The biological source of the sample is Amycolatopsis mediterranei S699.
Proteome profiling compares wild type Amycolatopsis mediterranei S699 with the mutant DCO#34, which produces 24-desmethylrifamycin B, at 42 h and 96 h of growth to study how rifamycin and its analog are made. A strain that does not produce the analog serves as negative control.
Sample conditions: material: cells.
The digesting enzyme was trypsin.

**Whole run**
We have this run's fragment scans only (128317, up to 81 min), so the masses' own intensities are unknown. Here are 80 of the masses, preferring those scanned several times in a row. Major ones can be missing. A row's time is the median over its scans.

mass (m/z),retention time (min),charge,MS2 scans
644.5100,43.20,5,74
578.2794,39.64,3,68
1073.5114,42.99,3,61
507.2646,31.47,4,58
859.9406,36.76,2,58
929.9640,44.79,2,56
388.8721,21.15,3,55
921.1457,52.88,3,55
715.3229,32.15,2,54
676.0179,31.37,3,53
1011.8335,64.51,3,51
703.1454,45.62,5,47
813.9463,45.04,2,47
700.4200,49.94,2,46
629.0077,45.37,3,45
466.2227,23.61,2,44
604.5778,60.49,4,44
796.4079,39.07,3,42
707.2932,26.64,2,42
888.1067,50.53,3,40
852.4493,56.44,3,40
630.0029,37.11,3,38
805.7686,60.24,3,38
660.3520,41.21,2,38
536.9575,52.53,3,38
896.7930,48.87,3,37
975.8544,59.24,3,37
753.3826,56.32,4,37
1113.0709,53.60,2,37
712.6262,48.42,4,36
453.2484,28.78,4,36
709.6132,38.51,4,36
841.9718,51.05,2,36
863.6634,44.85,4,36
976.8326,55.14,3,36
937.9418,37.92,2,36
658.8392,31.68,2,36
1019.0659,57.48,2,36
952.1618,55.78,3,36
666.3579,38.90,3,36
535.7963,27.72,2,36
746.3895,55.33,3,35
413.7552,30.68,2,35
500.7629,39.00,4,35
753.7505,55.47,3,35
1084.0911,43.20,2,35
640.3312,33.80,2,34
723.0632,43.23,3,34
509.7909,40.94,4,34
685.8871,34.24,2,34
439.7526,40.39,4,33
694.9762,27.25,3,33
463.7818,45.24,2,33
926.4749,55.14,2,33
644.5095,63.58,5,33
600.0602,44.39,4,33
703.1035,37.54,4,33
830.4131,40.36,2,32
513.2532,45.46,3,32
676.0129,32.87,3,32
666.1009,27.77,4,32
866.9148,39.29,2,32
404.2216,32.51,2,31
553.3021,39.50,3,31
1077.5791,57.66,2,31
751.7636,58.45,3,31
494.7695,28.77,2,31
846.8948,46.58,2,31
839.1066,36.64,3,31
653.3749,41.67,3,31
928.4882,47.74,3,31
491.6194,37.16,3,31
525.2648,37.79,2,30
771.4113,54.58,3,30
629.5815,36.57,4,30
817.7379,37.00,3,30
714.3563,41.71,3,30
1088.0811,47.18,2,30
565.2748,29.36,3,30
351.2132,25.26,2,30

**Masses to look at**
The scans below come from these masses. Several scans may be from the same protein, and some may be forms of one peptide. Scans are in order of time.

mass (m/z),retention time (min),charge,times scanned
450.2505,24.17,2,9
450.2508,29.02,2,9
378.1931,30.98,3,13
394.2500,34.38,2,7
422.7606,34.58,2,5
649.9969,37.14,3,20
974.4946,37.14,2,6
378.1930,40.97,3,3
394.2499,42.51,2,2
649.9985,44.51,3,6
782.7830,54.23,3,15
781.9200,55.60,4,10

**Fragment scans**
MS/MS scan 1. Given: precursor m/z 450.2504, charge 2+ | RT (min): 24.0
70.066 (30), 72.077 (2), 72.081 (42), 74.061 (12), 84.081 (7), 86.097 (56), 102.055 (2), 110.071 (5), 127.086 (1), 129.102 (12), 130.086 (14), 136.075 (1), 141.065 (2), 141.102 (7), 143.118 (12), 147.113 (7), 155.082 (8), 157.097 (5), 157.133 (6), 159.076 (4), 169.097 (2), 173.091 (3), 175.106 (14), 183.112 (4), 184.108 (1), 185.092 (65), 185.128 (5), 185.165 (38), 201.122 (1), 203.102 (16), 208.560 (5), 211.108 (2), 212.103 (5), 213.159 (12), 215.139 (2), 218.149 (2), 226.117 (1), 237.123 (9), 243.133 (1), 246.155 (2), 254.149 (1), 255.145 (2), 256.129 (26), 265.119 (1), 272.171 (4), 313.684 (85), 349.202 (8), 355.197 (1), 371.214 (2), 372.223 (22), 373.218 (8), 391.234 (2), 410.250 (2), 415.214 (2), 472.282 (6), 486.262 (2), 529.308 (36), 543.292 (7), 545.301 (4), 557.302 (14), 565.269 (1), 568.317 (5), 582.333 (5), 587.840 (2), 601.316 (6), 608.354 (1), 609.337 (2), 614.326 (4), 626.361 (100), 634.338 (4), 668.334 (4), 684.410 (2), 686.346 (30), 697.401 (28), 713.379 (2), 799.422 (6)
Putative IDs: {"TTAPGVTPR": 0.99}
Source protein: DNTP-hexose glycosyl transferase (RAM_03265, A0A9R0NR83)
Matched peaks:
* 70.066 = P immonium
* 72.081 = V immonium
* 74.061 = a1
* 127.086 = int. PG-CO
* 129.102 = int. GV-CO
* 141.102 = int. AP-CO
* 155.082 = int. PG
* 157.097 = int. GV
* 169.097 = int. AP
* 173.091 = int. TA
* 175.106 = a2
* 183.112 = int. VT-H2O
* 185.092 = b2-H2O
* 201.122 = int. VT
* 203.102 = b2
* 226.117 = int. APG
* 254.149 = int. PGV
* 255.145 = y2-NH3
* 256.129 = b3-H2O
* 272.171 = y2
* 313.684 = y6++
* 349.202 = y7++
* 355.197 = int. PGVT
* 373.218 = y3
* 472.282 = y4
* 529.308 = y5
* 608.354 = y6-H2O
* 609.337 = y6-NH3
* 626.361 = y6
* 697.401 = y7

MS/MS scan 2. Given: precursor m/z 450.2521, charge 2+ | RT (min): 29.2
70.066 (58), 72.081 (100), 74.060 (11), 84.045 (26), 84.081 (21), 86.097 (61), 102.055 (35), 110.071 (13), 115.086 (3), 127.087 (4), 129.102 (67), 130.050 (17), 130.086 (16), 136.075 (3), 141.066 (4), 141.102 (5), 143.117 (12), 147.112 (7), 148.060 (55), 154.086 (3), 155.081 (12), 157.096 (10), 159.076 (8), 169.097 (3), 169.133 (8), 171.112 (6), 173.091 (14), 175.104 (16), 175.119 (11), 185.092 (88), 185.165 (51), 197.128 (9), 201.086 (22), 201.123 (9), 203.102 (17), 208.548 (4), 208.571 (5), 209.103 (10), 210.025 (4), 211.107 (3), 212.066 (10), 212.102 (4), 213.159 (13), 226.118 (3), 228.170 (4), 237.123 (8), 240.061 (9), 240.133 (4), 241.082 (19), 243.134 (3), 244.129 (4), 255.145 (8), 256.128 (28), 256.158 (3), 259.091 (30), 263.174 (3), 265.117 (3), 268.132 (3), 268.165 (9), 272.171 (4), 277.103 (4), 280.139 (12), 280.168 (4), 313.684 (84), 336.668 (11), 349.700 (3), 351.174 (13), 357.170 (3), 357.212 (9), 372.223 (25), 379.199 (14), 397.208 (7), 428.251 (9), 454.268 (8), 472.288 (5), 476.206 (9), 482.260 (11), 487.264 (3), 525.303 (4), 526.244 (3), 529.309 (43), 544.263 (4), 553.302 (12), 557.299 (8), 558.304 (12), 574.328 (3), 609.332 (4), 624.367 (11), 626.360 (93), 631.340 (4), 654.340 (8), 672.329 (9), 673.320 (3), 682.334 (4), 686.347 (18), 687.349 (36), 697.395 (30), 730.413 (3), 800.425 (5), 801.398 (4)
The same precursor as scan 1, but 5 min later. Recurring here: scan 1's b2, y2, y4, y5, y6, y6++ and y7.
Putative IDs: {"TTAPGVTPR": 0.99}
Source protein: DNTP-hexose glycosyl transferase (RAM_03265, A0A9R0NR83)
Matched peaks:
* 70.066 = P immonium
* 72.081 = V immonium
* 74.060 = a1
* 175.119 = y1
* 185.092 = b2-H2O
* 203.102 = b2
* 226.118 = int. APG
* 255.145 = y2-NH3
* 256.128 = b3-H2O
* 272.171 = y2
* 313.684 = y6++
* 472.288 = y4
* 529.309 = y5
* 609.332 = y6-NH3
* 626.360 = y6
* 697.395 = y7

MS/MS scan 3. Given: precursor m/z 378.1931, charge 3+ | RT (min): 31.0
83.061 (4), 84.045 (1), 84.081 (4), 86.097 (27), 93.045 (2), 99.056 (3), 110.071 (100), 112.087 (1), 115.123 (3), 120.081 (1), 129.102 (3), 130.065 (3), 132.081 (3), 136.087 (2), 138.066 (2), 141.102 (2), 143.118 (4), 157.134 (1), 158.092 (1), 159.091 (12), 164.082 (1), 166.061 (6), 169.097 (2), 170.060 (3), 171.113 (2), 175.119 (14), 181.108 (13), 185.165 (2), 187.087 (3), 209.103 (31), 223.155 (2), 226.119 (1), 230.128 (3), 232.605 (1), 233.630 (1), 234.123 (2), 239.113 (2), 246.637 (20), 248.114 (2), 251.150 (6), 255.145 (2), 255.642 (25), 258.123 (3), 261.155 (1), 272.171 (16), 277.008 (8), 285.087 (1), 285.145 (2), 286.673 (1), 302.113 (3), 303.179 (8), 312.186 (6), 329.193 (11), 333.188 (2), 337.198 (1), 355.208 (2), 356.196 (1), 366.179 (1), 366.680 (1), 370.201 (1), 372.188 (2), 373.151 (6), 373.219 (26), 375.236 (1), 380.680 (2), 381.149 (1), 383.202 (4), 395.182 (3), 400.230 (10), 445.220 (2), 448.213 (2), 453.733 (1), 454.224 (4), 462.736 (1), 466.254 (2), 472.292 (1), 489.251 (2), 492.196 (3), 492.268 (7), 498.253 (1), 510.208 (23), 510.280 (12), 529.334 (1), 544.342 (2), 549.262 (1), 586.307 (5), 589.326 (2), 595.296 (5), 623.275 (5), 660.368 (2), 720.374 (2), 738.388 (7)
Putative IDs: {"HAWDIHTPR": 0.99}
Source protein: DNTP-hexose glycosyl transferase (RAM_03265, A0A9R0NR83)
Matched peaks:
* 86.097 = L/I immonium
* 110.071 = H immonium
* 112.087 = R-NH3 immonium
* 158.092 = y1-NH3
* 159.091 = W immonium
* 175.119 = y1
* 181.108 = a2
* 209.103 = b2
* 223.155 = int. IH-CO
* 230.128 = int. AW-CO
* 239.113 = int. HT
* 246.637 = y4-H2O++
* 251.150 = int. IH
* 255.145 = y2-NH3
* 255.642 = y4++
* 258.123 = int. AW
* 272.171 = y2
* 302.113 = int. WD
* 303.179 = y5-H2O++
* 312.186 = y5++
* 355.208 = y3-H2O
* 356.196 = y3-NH3
* 366.179 = int. DIH
* 372.188 = precursor-H2O+++
* 373.151 = int. AWD
* 373.219 = y3
* 380.680 = b6++
* 395.182 = b3
* 453.733 = y7-H2O++
* 454.224 = y7-NH3++
* 462.736 = y7++
* 489.251 = y8-H2O++
* 492.196 = b4-H2O
* 492.268 = y4-H2O
* 498.253 = y8++
* 510.208 = b4
* 510.280 = y4
* 720.374 = y6-H2O
* 738.388 = y6

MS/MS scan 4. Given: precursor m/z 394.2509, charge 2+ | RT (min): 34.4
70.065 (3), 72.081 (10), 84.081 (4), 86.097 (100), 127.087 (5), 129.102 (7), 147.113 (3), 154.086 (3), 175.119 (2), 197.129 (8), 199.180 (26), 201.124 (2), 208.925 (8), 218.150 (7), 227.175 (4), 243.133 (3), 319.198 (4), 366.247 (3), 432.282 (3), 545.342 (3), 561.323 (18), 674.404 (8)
Putative IDs: {"LLELTAK": 0.99}
Source protein: Monooxygenase (RAM_07135, A0A9R0NSQ1)
Matched peaks:
* 84.081 = K-NH3 immonium
* 86.097 = L/I immonium
* 129.102 = y1-H2O
* 147.113 = y1
* 199.180 = a2
* 201.124 = y2-NH3
* 218.150 = y2
* 227.175 = b2
* 243.133 = int. LE
* 319.198 = y3
* 432.282 = y4
* 561.323 = y5
* 674.404 = y6

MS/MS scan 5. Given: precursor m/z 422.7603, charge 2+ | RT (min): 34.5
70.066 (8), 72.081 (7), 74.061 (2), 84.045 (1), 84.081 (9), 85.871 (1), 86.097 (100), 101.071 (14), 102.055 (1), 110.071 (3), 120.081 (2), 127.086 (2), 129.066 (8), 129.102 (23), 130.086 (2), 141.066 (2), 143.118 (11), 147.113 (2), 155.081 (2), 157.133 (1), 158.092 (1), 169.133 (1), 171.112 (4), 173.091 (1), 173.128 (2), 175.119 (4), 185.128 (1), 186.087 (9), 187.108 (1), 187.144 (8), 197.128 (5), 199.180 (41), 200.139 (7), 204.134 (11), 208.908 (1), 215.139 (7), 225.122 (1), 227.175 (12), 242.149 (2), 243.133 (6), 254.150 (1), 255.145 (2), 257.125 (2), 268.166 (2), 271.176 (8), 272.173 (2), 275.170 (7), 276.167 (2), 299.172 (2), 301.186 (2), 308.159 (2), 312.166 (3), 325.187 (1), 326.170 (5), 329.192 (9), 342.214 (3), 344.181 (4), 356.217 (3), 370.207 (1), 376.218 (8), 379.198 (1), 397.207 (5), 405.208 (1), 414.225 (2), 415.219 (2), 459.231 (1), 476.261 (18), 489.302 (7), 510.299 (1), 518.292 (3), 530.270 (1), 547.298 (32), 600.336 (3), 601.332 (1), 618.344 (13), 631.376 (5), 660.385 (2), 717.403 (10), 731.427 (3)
Compared with scan 4, the neutral mass is about 57.02 Da heavier. Shared peaks include that scan's b2. Moved by the same mass: that scan's y1 to 204.134 (y2 here), y2 to 275.170 (y3 here), y3 to 376.218 (y4 here), y4 to 489.302 (y5 here), y5 to 618.344 (y6 here).
Putative IDs: {"LLELTAKG": 0.99}
Source protein: Monooxygenase (RAM_07135, A0A9R0NSQ1)
Matched peaks:
* 74.061 = T immonium
* 84.045 = E-H2O immonium
* 84.081 = K-NH3 immonium
* 86.097 = L/I immonium
* 102.055 = E immonium
* 155.081 = int. TA-H2O
* 173.091 = int. TA
* 187.108 = y2-NH3
* 187.144 = int. LT-CO
* 197.128 = int. LT-H2O
* 199.180 = a2
* 200.139 = int. AK
* 204.134 = y2
* 215.139 = int. LT
* 225.122 = int. LE-H2O
* 227.175 = b2
* 243.133 = int. LE
* 275.170 = y3
* 301.186 = int. TAK
* 326.170 = int. ELT-H2O
* 344.181 = int. ELT
* 356.217 = b3
* 376.218 = y4
* 415.219 = int. ELTA
* 489.302 = y5
* 600.336 = y6-H2O
* 618.344 = y6
* 731.427 = y7

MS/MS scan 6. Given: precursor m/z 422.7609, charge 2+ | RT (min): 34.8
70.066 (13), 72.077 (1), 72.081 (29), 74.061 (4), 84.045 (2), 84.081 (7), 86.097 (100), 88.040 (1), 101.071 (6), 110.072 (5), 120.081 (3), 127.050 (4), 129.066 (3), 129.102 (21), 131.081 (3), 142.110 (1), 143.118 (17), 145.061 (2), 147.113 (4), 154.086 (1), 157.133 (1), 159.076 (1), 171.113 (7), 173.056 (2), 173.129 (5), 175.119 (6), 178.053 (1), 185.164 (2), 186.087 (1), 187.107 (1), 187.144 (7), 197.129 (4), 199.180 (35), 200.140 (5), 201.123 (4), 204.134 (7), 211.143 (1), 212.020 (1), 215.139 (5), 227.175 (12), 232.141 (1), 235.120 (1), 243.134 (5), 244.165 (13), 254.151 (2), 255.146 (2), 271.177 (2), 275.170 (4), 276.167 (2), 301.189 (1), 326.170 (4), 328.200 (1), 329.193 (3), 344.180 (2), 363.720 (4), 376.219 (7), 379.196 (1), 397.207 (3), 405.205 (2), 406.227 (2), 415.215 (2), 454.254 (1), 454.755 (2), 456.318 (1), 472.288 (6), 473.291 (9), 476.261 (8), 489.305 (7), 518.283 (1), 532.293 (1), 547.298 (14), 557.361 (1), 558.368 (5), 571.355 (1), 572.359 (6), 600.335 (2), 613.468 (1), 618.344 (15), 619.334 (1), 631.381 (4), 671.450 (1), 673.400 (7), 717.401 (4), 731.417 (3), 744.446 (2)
The same precursor as scan 5 and at about the same time. Recurring here: scan 5's b2, y2, y3, y4, y5 and y6.
Putative IDs: {"LLELTAKG": 0.99}
Source protein: Monooxygenase (RAM_07135, A0A9R0NSQ1)
Matched peaks:
* 74.061 = T immonium
* 84.045 = E-H2O immonium
* 84.081 = K-NH3 immonium
* 86.097 = L/I immonium
* 187.107 = y2-NH3
* 199.180 = a2
* 204.134 = y2
* 227.175 = b2
* 275.170 = y3
* 301.189 = int. TAK
* 326.170 = int. ELT-H2O
* 344.180 = int. ELT
* 376.219 = y4
* 415.215 = int. ELTA
* 489.305 = y5
* 600.335 = y6-H2O
* 618.344 = y6

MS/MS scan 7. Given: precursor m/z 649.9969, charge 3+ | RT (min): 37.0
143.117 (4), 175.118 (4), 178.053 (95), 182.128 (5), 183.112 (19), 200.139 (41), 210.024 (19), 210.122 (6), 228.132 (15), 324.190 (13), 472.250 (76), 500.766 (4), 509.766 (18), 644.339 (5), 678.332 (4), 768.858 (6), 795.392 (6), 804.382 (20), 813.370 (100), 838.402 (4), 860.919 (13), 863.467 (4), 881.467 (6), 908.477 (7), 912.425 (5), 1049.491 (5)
Putative IDs: {"QVIAESGLTHVPEDPAER": 0.90}
Source protein: DNTP-hexose glycosyl transferase (RAM_03265, A0A9R0NR83)
Matched peaks:
* 175.118 = y1
* 200.139 = a2
* 210.122 = b2-H2O
* 228.132 = b2
* 324.190 = b3-NH3
* 472.250 = y4
* 509.766 = b10-H2O++
* 768.858 = y14++
* 795.392 = y15-H2O++
* 804.382 = y15++
* 813.370 = y7
* 860.919 = y16++
* 881.467 = b9-H2O
* 912.425 = y8
* 1049.491 = y9

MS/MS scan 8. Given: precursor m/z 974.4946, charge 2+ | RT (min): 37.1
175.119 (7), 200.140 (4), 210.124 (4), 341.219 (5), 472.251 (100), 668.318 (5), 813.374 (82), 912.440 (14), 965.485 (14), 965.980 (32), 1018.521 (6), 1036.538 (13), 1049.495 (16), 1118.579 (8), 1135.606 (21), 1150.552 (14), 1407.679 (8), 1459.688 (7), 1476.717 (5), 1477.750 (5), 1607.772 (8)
The same neutral mass as scan 7, at another charge and at about the same time. Recurring here: scan 7's y1, y4, y7, y8 and y9.
Putative IDs: {"QVIAESGLTHVPEDPAER": 0.90}
Source protein: DNTP-hexose glycosyl transferase (RAM_03265, A0A9R0NR83)
Matched peaks:
* 175.119 = y1
* 200.140 = a2
* 210.124 = b2-H2O
* 341.219 = b3
* 472.251 = y4
* 668.318 = b7-NH3
* 813.374 = y7
* 912.440 = y8
* 965.485 = precursor-H2O++
* 965.980 = precursor-NH3++
* 1018.521 = b10-H2O
* 1036.538 = b10
* 1049.495 = y9
* 1118.579 = b11-NH3
* 1135.606 = b11
* 1150.552 = y10
* 1407.679 = y13
* 1459.688 = b14-NH3
* 1476.717 = b14
* 1607.772 = y15

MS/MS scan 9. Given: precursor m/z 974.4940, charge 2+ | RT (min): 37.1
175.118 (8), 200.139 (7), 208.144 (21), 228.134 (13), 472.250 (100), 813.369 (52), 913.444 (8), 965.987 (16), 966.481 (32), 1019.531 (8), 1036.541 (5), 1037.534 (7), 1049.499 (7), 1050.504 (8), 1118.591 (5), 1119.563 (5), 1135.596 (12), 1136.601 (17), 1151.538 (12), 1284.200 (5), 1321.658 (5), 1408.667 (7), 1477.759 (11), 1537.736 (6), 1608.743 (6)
The same precursor as scan 8 and at about the same time. Shared peaks include scan 8's b10, y1, y4, y7 and y9.
Putative IDs: {"QVIAESGLTHVPEDPAER": 0.90}
Source protein: DNTP-hexose glycosyl transferase (RAM_03265, A0A9R0NR83)
Matched peaks:
* 175.118 = y1
* 200.139 = a2
* 228.134 = b2
* 472.250 = y4
* 813.369 = y7
* 1036.541 = b10
* 1049.499 = y9
* 1050.504 = y9 iso1
* 1118.591 = b11-NH3

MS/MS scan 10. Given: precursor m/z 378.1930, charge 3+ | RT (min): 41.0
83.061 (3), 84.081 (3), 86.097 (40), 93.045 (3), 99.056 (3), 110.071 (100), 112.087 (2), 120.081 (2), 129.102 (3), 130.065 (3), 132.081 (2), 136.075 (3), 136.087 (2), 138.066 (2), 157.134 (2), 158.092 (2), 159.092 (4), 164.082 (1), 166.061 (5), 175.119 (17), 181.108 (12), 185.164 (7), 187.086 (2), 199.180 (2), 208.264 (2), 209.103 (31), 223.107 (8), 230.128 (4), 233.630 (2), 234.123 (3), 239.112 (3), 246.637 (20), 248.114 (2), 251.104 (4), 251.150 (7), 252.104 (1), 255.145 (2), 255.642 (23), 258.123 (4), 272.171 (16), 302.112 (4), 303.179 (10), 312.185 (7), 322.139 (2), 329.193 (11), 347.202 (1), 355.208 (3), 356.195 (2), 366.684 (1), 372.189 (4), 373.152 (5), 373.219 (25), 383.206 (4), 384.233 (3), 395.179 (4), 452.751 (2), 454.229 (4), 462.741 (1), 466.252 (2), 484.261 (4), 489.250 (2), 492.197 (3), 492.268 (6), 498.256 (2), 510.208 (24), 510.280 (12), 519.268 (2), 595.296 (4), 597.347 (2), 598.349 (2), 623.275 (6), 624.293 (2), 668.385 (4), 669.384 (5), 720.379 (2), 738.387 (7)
Same precursor as scan 3, but 10 min later. The peaks in common include scan 3's y2, y3, y4, y4++, y5++, y6, y7++ and y8++.
Putative IDs: {"HAWDIHTPR": 0.99}
Source protein: DNTP-hexose glycosyl transferase (RAM_03265, A0A9R0NR83)
Matched peaks:
* 86.097 = L/I immonium
* 110.071 = H immonium
* 112.087 = R-NH3 immonium
* 158.092 = y1-NH3
* 159.092 = W immonium
* 175.119 = y1
* 181.108 = a2
* 209.103 = b2
* 230.128 = int. AW-CO
* 239.112 = int. HT
* 246.637 = y4-H2O++
* 251.150 = int. IH
* 255.145 = y2-NH3
* 255.642 = y4++
* 258.123 = int. AW
* 272.171 = y2
* 302.112 = int. WD
* 303.179 = y5-H2O++
* 312.185 = y5++
* 355.208 = y3-H2O
* 356.195 = y3-NH3
* 372.189 = precursor-H2O+++
* 373.152 = int. AWD
* 373.219 = y3
* 395.179 = b3
* 462.741 = y7++
* 489.250 = y8-H2O++
* 492.197 = b4-H2O
* 492.268 = y4-H2O
* 498.256 = y8++
* 510.208 = b4
* 510.280 = y4
* 720.379 = y6-H2O
* 738.387 = y6

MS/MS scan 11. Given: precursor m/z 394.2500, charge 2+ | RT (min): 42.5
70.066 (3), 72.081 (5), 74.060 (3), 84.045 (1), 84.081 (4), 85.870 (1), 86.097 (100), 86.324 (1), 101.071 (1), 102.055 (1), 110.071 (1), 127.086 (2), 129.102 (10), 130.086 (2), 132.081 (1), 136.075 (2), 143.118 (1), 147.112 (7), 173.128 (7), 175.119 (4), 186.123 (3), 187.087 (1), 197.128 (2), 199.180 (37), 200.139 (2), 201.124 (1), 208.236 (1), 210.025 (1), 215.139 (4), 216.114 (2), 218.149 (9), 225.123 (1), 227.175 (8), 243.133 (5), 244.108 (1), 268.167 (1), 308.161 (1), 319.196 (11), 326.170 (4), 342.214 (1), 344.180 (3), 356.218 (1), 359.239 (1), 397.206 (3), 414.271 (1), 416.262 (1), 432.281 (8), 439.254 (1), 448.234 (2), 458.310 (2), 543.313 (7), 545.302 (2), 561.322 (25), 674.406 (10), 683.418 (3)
The same precursor as scan 4, but 8 min later. Recurring here: that scan's b2, y1, y2, y3, y4, y5 and y6.
Putative IDs: {"LLELTAK": 0.99}
Source protein: Monooxygenase (RAM_07135, A0A9R0NSQ1)
Matched peaks:
* 74.060 = T immonium
* 84.045 = E-H2O immonium
* 84.081 = K-NH3 immonium
* 86.097 = L/I immonium
* 102.055 = E immonium
* 129.102 = y1-H2O
* 130.086 = y1-NH3
* 147.112 = y1
* 197.128 = int. LT-H2O
* 199.180 = a2
* 200.139 = y2-H2O
* 201.124 = y2-NH3
* 215.139 = int. LT
* 218.149 = y2
* 225.123 = int. LE-H2O
* 227.175 = b2
* 243.133 = int. LE
* 319.196 = y3
* 326.170 = int. ELT-H2O
* 344.180 = int. ELT
* 356.218 = b3
* 414.271 = y4-H2O
* 432.281 = y4
* 543.313 = y5-H2O
* 561.322 = y5
* 674.406 = y6

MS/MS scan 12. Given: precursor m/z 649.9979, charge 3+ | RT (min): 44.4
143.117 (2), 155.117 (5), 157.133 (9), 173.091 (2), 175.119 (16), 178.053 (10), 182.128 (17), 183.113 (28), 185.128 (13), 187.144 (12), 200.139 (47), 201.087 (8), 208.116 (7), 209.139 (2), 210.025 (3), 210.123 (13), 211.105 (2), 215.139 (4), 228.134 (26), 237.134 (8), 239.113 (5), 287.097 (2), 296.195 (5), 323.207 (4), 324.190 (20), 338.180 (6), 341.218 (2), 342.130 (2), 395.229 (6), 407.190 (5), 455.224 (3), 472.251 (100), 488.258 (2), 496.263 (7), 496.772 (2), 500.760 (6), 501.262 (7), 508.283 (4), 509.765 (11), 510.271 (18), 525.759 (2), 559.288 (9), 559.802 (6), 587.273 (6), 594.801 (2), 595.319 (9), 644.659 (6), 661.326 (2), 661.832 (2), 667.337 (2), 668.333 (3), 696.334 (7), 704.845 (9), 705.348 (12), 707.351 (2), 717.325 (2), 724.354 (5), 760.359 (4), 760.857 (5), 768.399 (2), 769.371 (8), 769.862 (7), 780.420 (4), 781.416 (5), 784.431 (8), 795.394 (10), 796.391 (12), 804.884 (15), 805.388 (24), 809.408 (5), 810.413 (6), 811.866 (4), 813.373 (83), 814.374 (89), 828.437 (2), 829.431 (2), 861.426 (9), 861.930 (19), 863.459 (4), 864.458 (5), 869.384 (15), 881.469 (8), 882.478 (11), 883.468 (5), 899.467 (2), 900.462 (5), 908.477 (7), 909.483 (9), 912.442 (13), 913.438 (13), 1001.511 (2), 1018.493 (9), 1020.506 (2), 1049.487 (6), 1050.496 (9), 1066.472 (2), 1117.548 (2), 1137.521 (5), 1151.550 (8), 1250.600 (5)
The same neutral mass as scan 9, in a different charge state, but 7 min later. The peaks in common include scan 9's b2, y1, y4 and y7.
Putative IDs: {"QVIAESGLTHVPEDPAER": 0.90}
Source protein: DNTP-hexose glycosyl transferase (RAM_03265, A0A9R0NR83)
Matched peaks:
* 157.133 = int. IA-CO
* 173.091 = int. AE-CO
* 175.119 = y1
* 185.128 = int. IA
* 187.144 = int. LT-CO
* 200.139 = a2
* 201.087 = int. AE
* 209.139 = int. HV-CO
* 210.123 = b2-H2O
* 211.105 = b2-NH3
* 215.139 = int. LT
* 228.134 = b2
* 237.134 = int. HV
* 239.113 = int. TH
* 323.207 = b3-H2O
* 324.190 = b3-NH3
* 338.180 = int. THV
* 341.218 = b3
* 342.130 = int. PED
* 395.229 = b4-NH3
* 407.190 = y7++
* 455.224 = y4-NH3
* 472.251 = y4
* 509.765 = b10-H2O++
* 587.273 = y5
* 667.337 = b7-H2O
* 760.359 = y14-NH3++
* 760.857 = y14-NH3++ iso1
* 780.420 = b8-H2O
* 813.373 = y7
* 881.469 = b9-H2O
* 912.442 = y8
* 913.438 = y8 iso1

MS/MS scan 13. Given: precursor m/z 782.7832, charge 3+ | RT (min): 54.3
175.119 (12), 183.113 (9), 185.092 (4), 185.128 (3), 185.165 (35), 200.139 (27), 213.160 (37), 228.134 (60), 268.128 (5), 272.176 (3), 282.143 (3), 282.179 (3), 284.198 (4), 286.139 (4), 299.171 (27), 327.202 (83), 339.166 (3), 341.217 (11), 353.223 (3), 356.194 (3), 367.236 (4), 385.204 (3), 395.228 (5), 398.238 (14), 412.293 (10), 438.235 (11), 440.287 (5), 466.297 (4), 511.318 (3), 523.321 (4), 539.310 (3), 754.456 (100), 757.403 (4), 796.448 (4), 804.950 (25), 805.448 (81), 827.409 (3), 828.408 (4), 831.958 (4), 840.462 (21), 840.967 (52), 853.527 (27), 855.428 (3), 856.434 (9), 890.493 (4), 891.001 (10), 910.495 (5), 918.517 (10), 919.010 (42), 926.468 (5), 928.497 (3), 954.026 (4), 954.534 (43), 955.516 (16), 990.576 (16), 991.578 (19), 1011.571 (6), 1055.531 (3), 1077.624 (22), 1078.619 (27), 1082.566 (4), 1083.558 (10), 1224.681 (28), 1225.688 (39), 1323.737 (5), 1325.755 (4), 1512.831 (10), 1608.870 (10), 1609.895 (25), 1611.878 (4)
Putative IDs: {"VLNLAGVAPSTVFSHVPLANALR": 0.99}
Source protein: DNTP-hexose glycosyl transferase (RAM_03265, A0A9R0NR83)
Matched peaks:
* 175.119 = y1
* 185.092 = int. PS
* 185.128 = int. LA
* 185.165 = a2
* 200.139 = int. LN-CO
* 213.160 = b2
* 228.134 = int. LN
* 268.128 = int. PST-H2O
* 282.179 = int. PLA
* 286.139 = int. PST
* 299.171 = int. NLA
* 327.202 = b3
* 341.217 = int. LNL
* 356.194 = int. NLAG
* 412.293 = a4
* 440.287 = b4
* 511.318 = b5
* 539.310 = y10++
* 754.456 = y7
* 796.448 = y15-NH3++
* 804.950 = y15++
* 831.958 = y16-NH3++
* 840.462 = y16++
* 853.527 = y8
* 918.517 = y18++
* 954.026 = y19++
* 990.576 = y9
* 991.578 = y9 iso1
* 1077.624 = y10
* 1078.619 = y10 iso1
* 1224.681 = y11
* 1225.688 = y11 iso1
* 1323.737 = y12
* 1608.870 = y15

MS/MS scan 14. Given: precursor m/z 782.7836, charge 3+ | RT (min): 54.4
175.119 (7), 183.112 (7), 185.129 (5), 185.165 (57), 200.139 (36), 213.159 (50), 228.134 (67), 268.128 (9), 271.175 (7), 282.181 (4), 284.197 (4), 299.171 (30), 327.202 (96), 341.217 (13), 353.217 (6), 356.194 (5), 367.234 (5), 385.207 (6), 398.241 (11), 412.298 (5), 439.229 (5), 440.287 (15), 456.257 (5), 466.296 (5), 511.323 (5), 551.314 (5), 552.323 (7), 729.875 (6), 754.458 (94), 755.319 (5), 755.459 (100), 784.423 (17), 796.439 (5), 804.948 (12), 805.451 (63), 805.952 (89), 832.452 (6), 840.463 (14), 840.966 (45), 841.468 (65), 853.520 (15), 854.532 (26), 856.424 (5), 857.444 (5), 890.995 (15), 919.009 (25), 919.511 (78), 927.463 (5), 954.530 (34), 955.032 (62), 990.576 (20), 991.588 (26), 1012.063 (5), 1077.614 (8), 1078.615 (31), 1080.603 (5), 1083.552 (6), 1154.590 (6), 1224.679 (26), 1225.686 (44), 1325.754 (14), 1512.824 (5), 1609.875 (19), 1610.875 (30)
The same precursor as scan 13 and at about the same time. Shared peaks include that scan's y1, y7, y8, y9, y10, y11, y15++ and y16++.
Putative IDs: {"VLNLAGVAPSTVFSHVPLANALR": 0.99}
Source protein: DNTP-hexose glycosyl transferase (RAM_03265, A0A9R0NR83)
Matched peaks:
* 175.119 = y1
* 185.165 = a2
* 213.159 = b2
* 228.134 = int. AGV
* 271.175 = y2-NH3
* 282.181 = int. PLA
* 299.171 = int. NLA
* 327.202 = b3
* 341.217 = int. LNL
* 356.194 = int. NLAG
* 385.207 = int. PSTV
* 440.287 = b4
* 456.257 = y4-NH3
* 511.323 = b5
* 551.314 = b6-NH3
* 754.458 = y7
* 796.439 = y15-NH3++
* 804.948 = y15++
* 840.463 = y16++
* 853.520 = y8
* 990.576 = y9
* 1077.614 = y10
* 1224.679 = y11

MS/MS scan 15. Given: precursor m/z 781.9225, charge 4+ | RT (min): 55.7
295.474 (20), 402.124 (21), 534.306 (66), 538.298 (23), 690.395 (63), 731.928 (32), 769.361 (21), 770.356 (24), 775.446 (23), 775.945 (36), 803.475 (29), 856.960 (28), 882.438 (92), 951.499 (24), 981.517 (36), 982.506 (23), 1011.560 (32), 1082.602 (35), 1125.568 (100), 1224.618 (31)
Putative IDs: {"DWRPDVIVSGVTSYSGPLLAAHLGVPYVR": 0.90}
Source protein: DNTP-hexose glycosyl transferase (RAM_03265, A0A9R0NR83)
Matched peaks:
* 534.306 = y4
* 690.395 = y6
* 731.928 = y14++
* 769.361 = b6
* 775.446 = y15++
* 775.945 = y15++ iso1
* 803.475 = y7
* 882.438 = b7
* 981.517 = b8
* 1011.560 = y9
* 1082.602 = y10
* 1125.568 = b10
* 1224.618 = b11

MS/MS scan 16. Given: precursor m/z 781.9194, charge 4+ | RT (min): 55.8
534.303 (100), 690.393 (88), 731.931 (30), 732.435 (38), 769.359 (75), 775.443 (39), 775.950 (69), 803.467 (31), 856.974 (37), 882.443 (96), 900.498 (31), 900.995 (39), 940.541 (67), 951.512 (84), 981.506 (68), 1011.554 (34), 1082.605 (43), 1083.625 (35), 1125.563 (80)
The same precursor as scan 15 and at about the same time. Recurring here: scan 15's b10, y4, y6, y7, y9, y10, y14++ and y15++.
Putative IDs: {"DWRPDVIVSGVTSYSGPLLAAHLGVPYVR": 0.99}
Source protein: DNTP-hexose glycosyl transferase (RAM_03265, A0A9R0NR83)
Matched peaks:
* 534.303 = y4
* 690.393 = y6
* 731.931 = y14++
* 732.435 = y14++ iso1
* 769.359 = b6
* 775.443 = y15++
* 775.950 = y15++ iso1
* 803.467 = y7
* 856.974 = y16++
* 882.443 = b7
* 900.498 = y17++
* 900.995 = y17++ iso1
* 940.541 = y8
* 981.506 = b8
* 1011.554 = y9
* 1082.605 = y10
* 1125.563 = b10

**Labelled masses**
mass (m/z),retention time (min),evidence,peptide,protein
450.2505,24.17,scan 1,TTAPGVTPR,DNTP-hexose glycosyl transferase (A0A9R0NR83)
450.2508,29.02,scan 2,TTAPGVTPR,DNTP-hexose glycosyl transferase (A0A9R0NR83)
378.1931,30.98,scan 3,HAWDIHTPR,DNTP-hexose glycosyl transferase (A0A9R0NR83)
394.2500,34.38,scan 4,LLELTAK,Monooxygenase (A0A9R0NSQ1)
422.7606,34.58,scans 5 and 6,LLELTAKG,Monooxygenase (A0A9R0NSQ1)
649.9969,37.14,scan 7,QVIAESGLTHVPEDPAER,DNTP-hexose glycosyl transferase (A0A9R0NR83)
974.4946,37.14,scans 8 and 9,QVIAESGLTHVPEDPAER,DNTP-hexose glycosyl transferase (A0A9R0NR83)
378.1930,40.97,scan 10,HAWDIHTPR,DNTP-hexose glycosyl transferase (A0A9R0NR83)
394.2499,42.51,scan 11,LLELTAK,Monooxygenase (A0A9R0NSQ1)
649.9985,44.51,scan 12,QVIAESGLTHVPEDPAER,DNTP-hexose glycosyl transferase (A0A9R0NR83)
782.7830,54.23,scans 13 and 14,VLNLAGVAPSTVFSHVPLANALR,DNTP-hexose glycosyl transferase (A0A9R0NR83)
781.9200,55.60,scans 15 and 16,DWRPDVIVSGVTSYSGPLLAAHLGVPYVR,DNTP-hexose glycosyl transferase (A0A9R0NR83)

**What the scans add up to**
- Scans 1, 2, 3, 7, 8, 9, 10, 12, 13, 14, 15 and 16: 5 peptides of DNTP-hexose glycosyl transferase (RAM_03265, A0A9R0NR83). These scans cover residues 25-47, 76-102 and 127-164 of its 403 residues.
- Scans 4, 5, 6 and 11: 2 peptides of Monooxygenase (RAM_07135, A0A9R0NSQ1). These scans cover residues 290-297 of its 297 residues.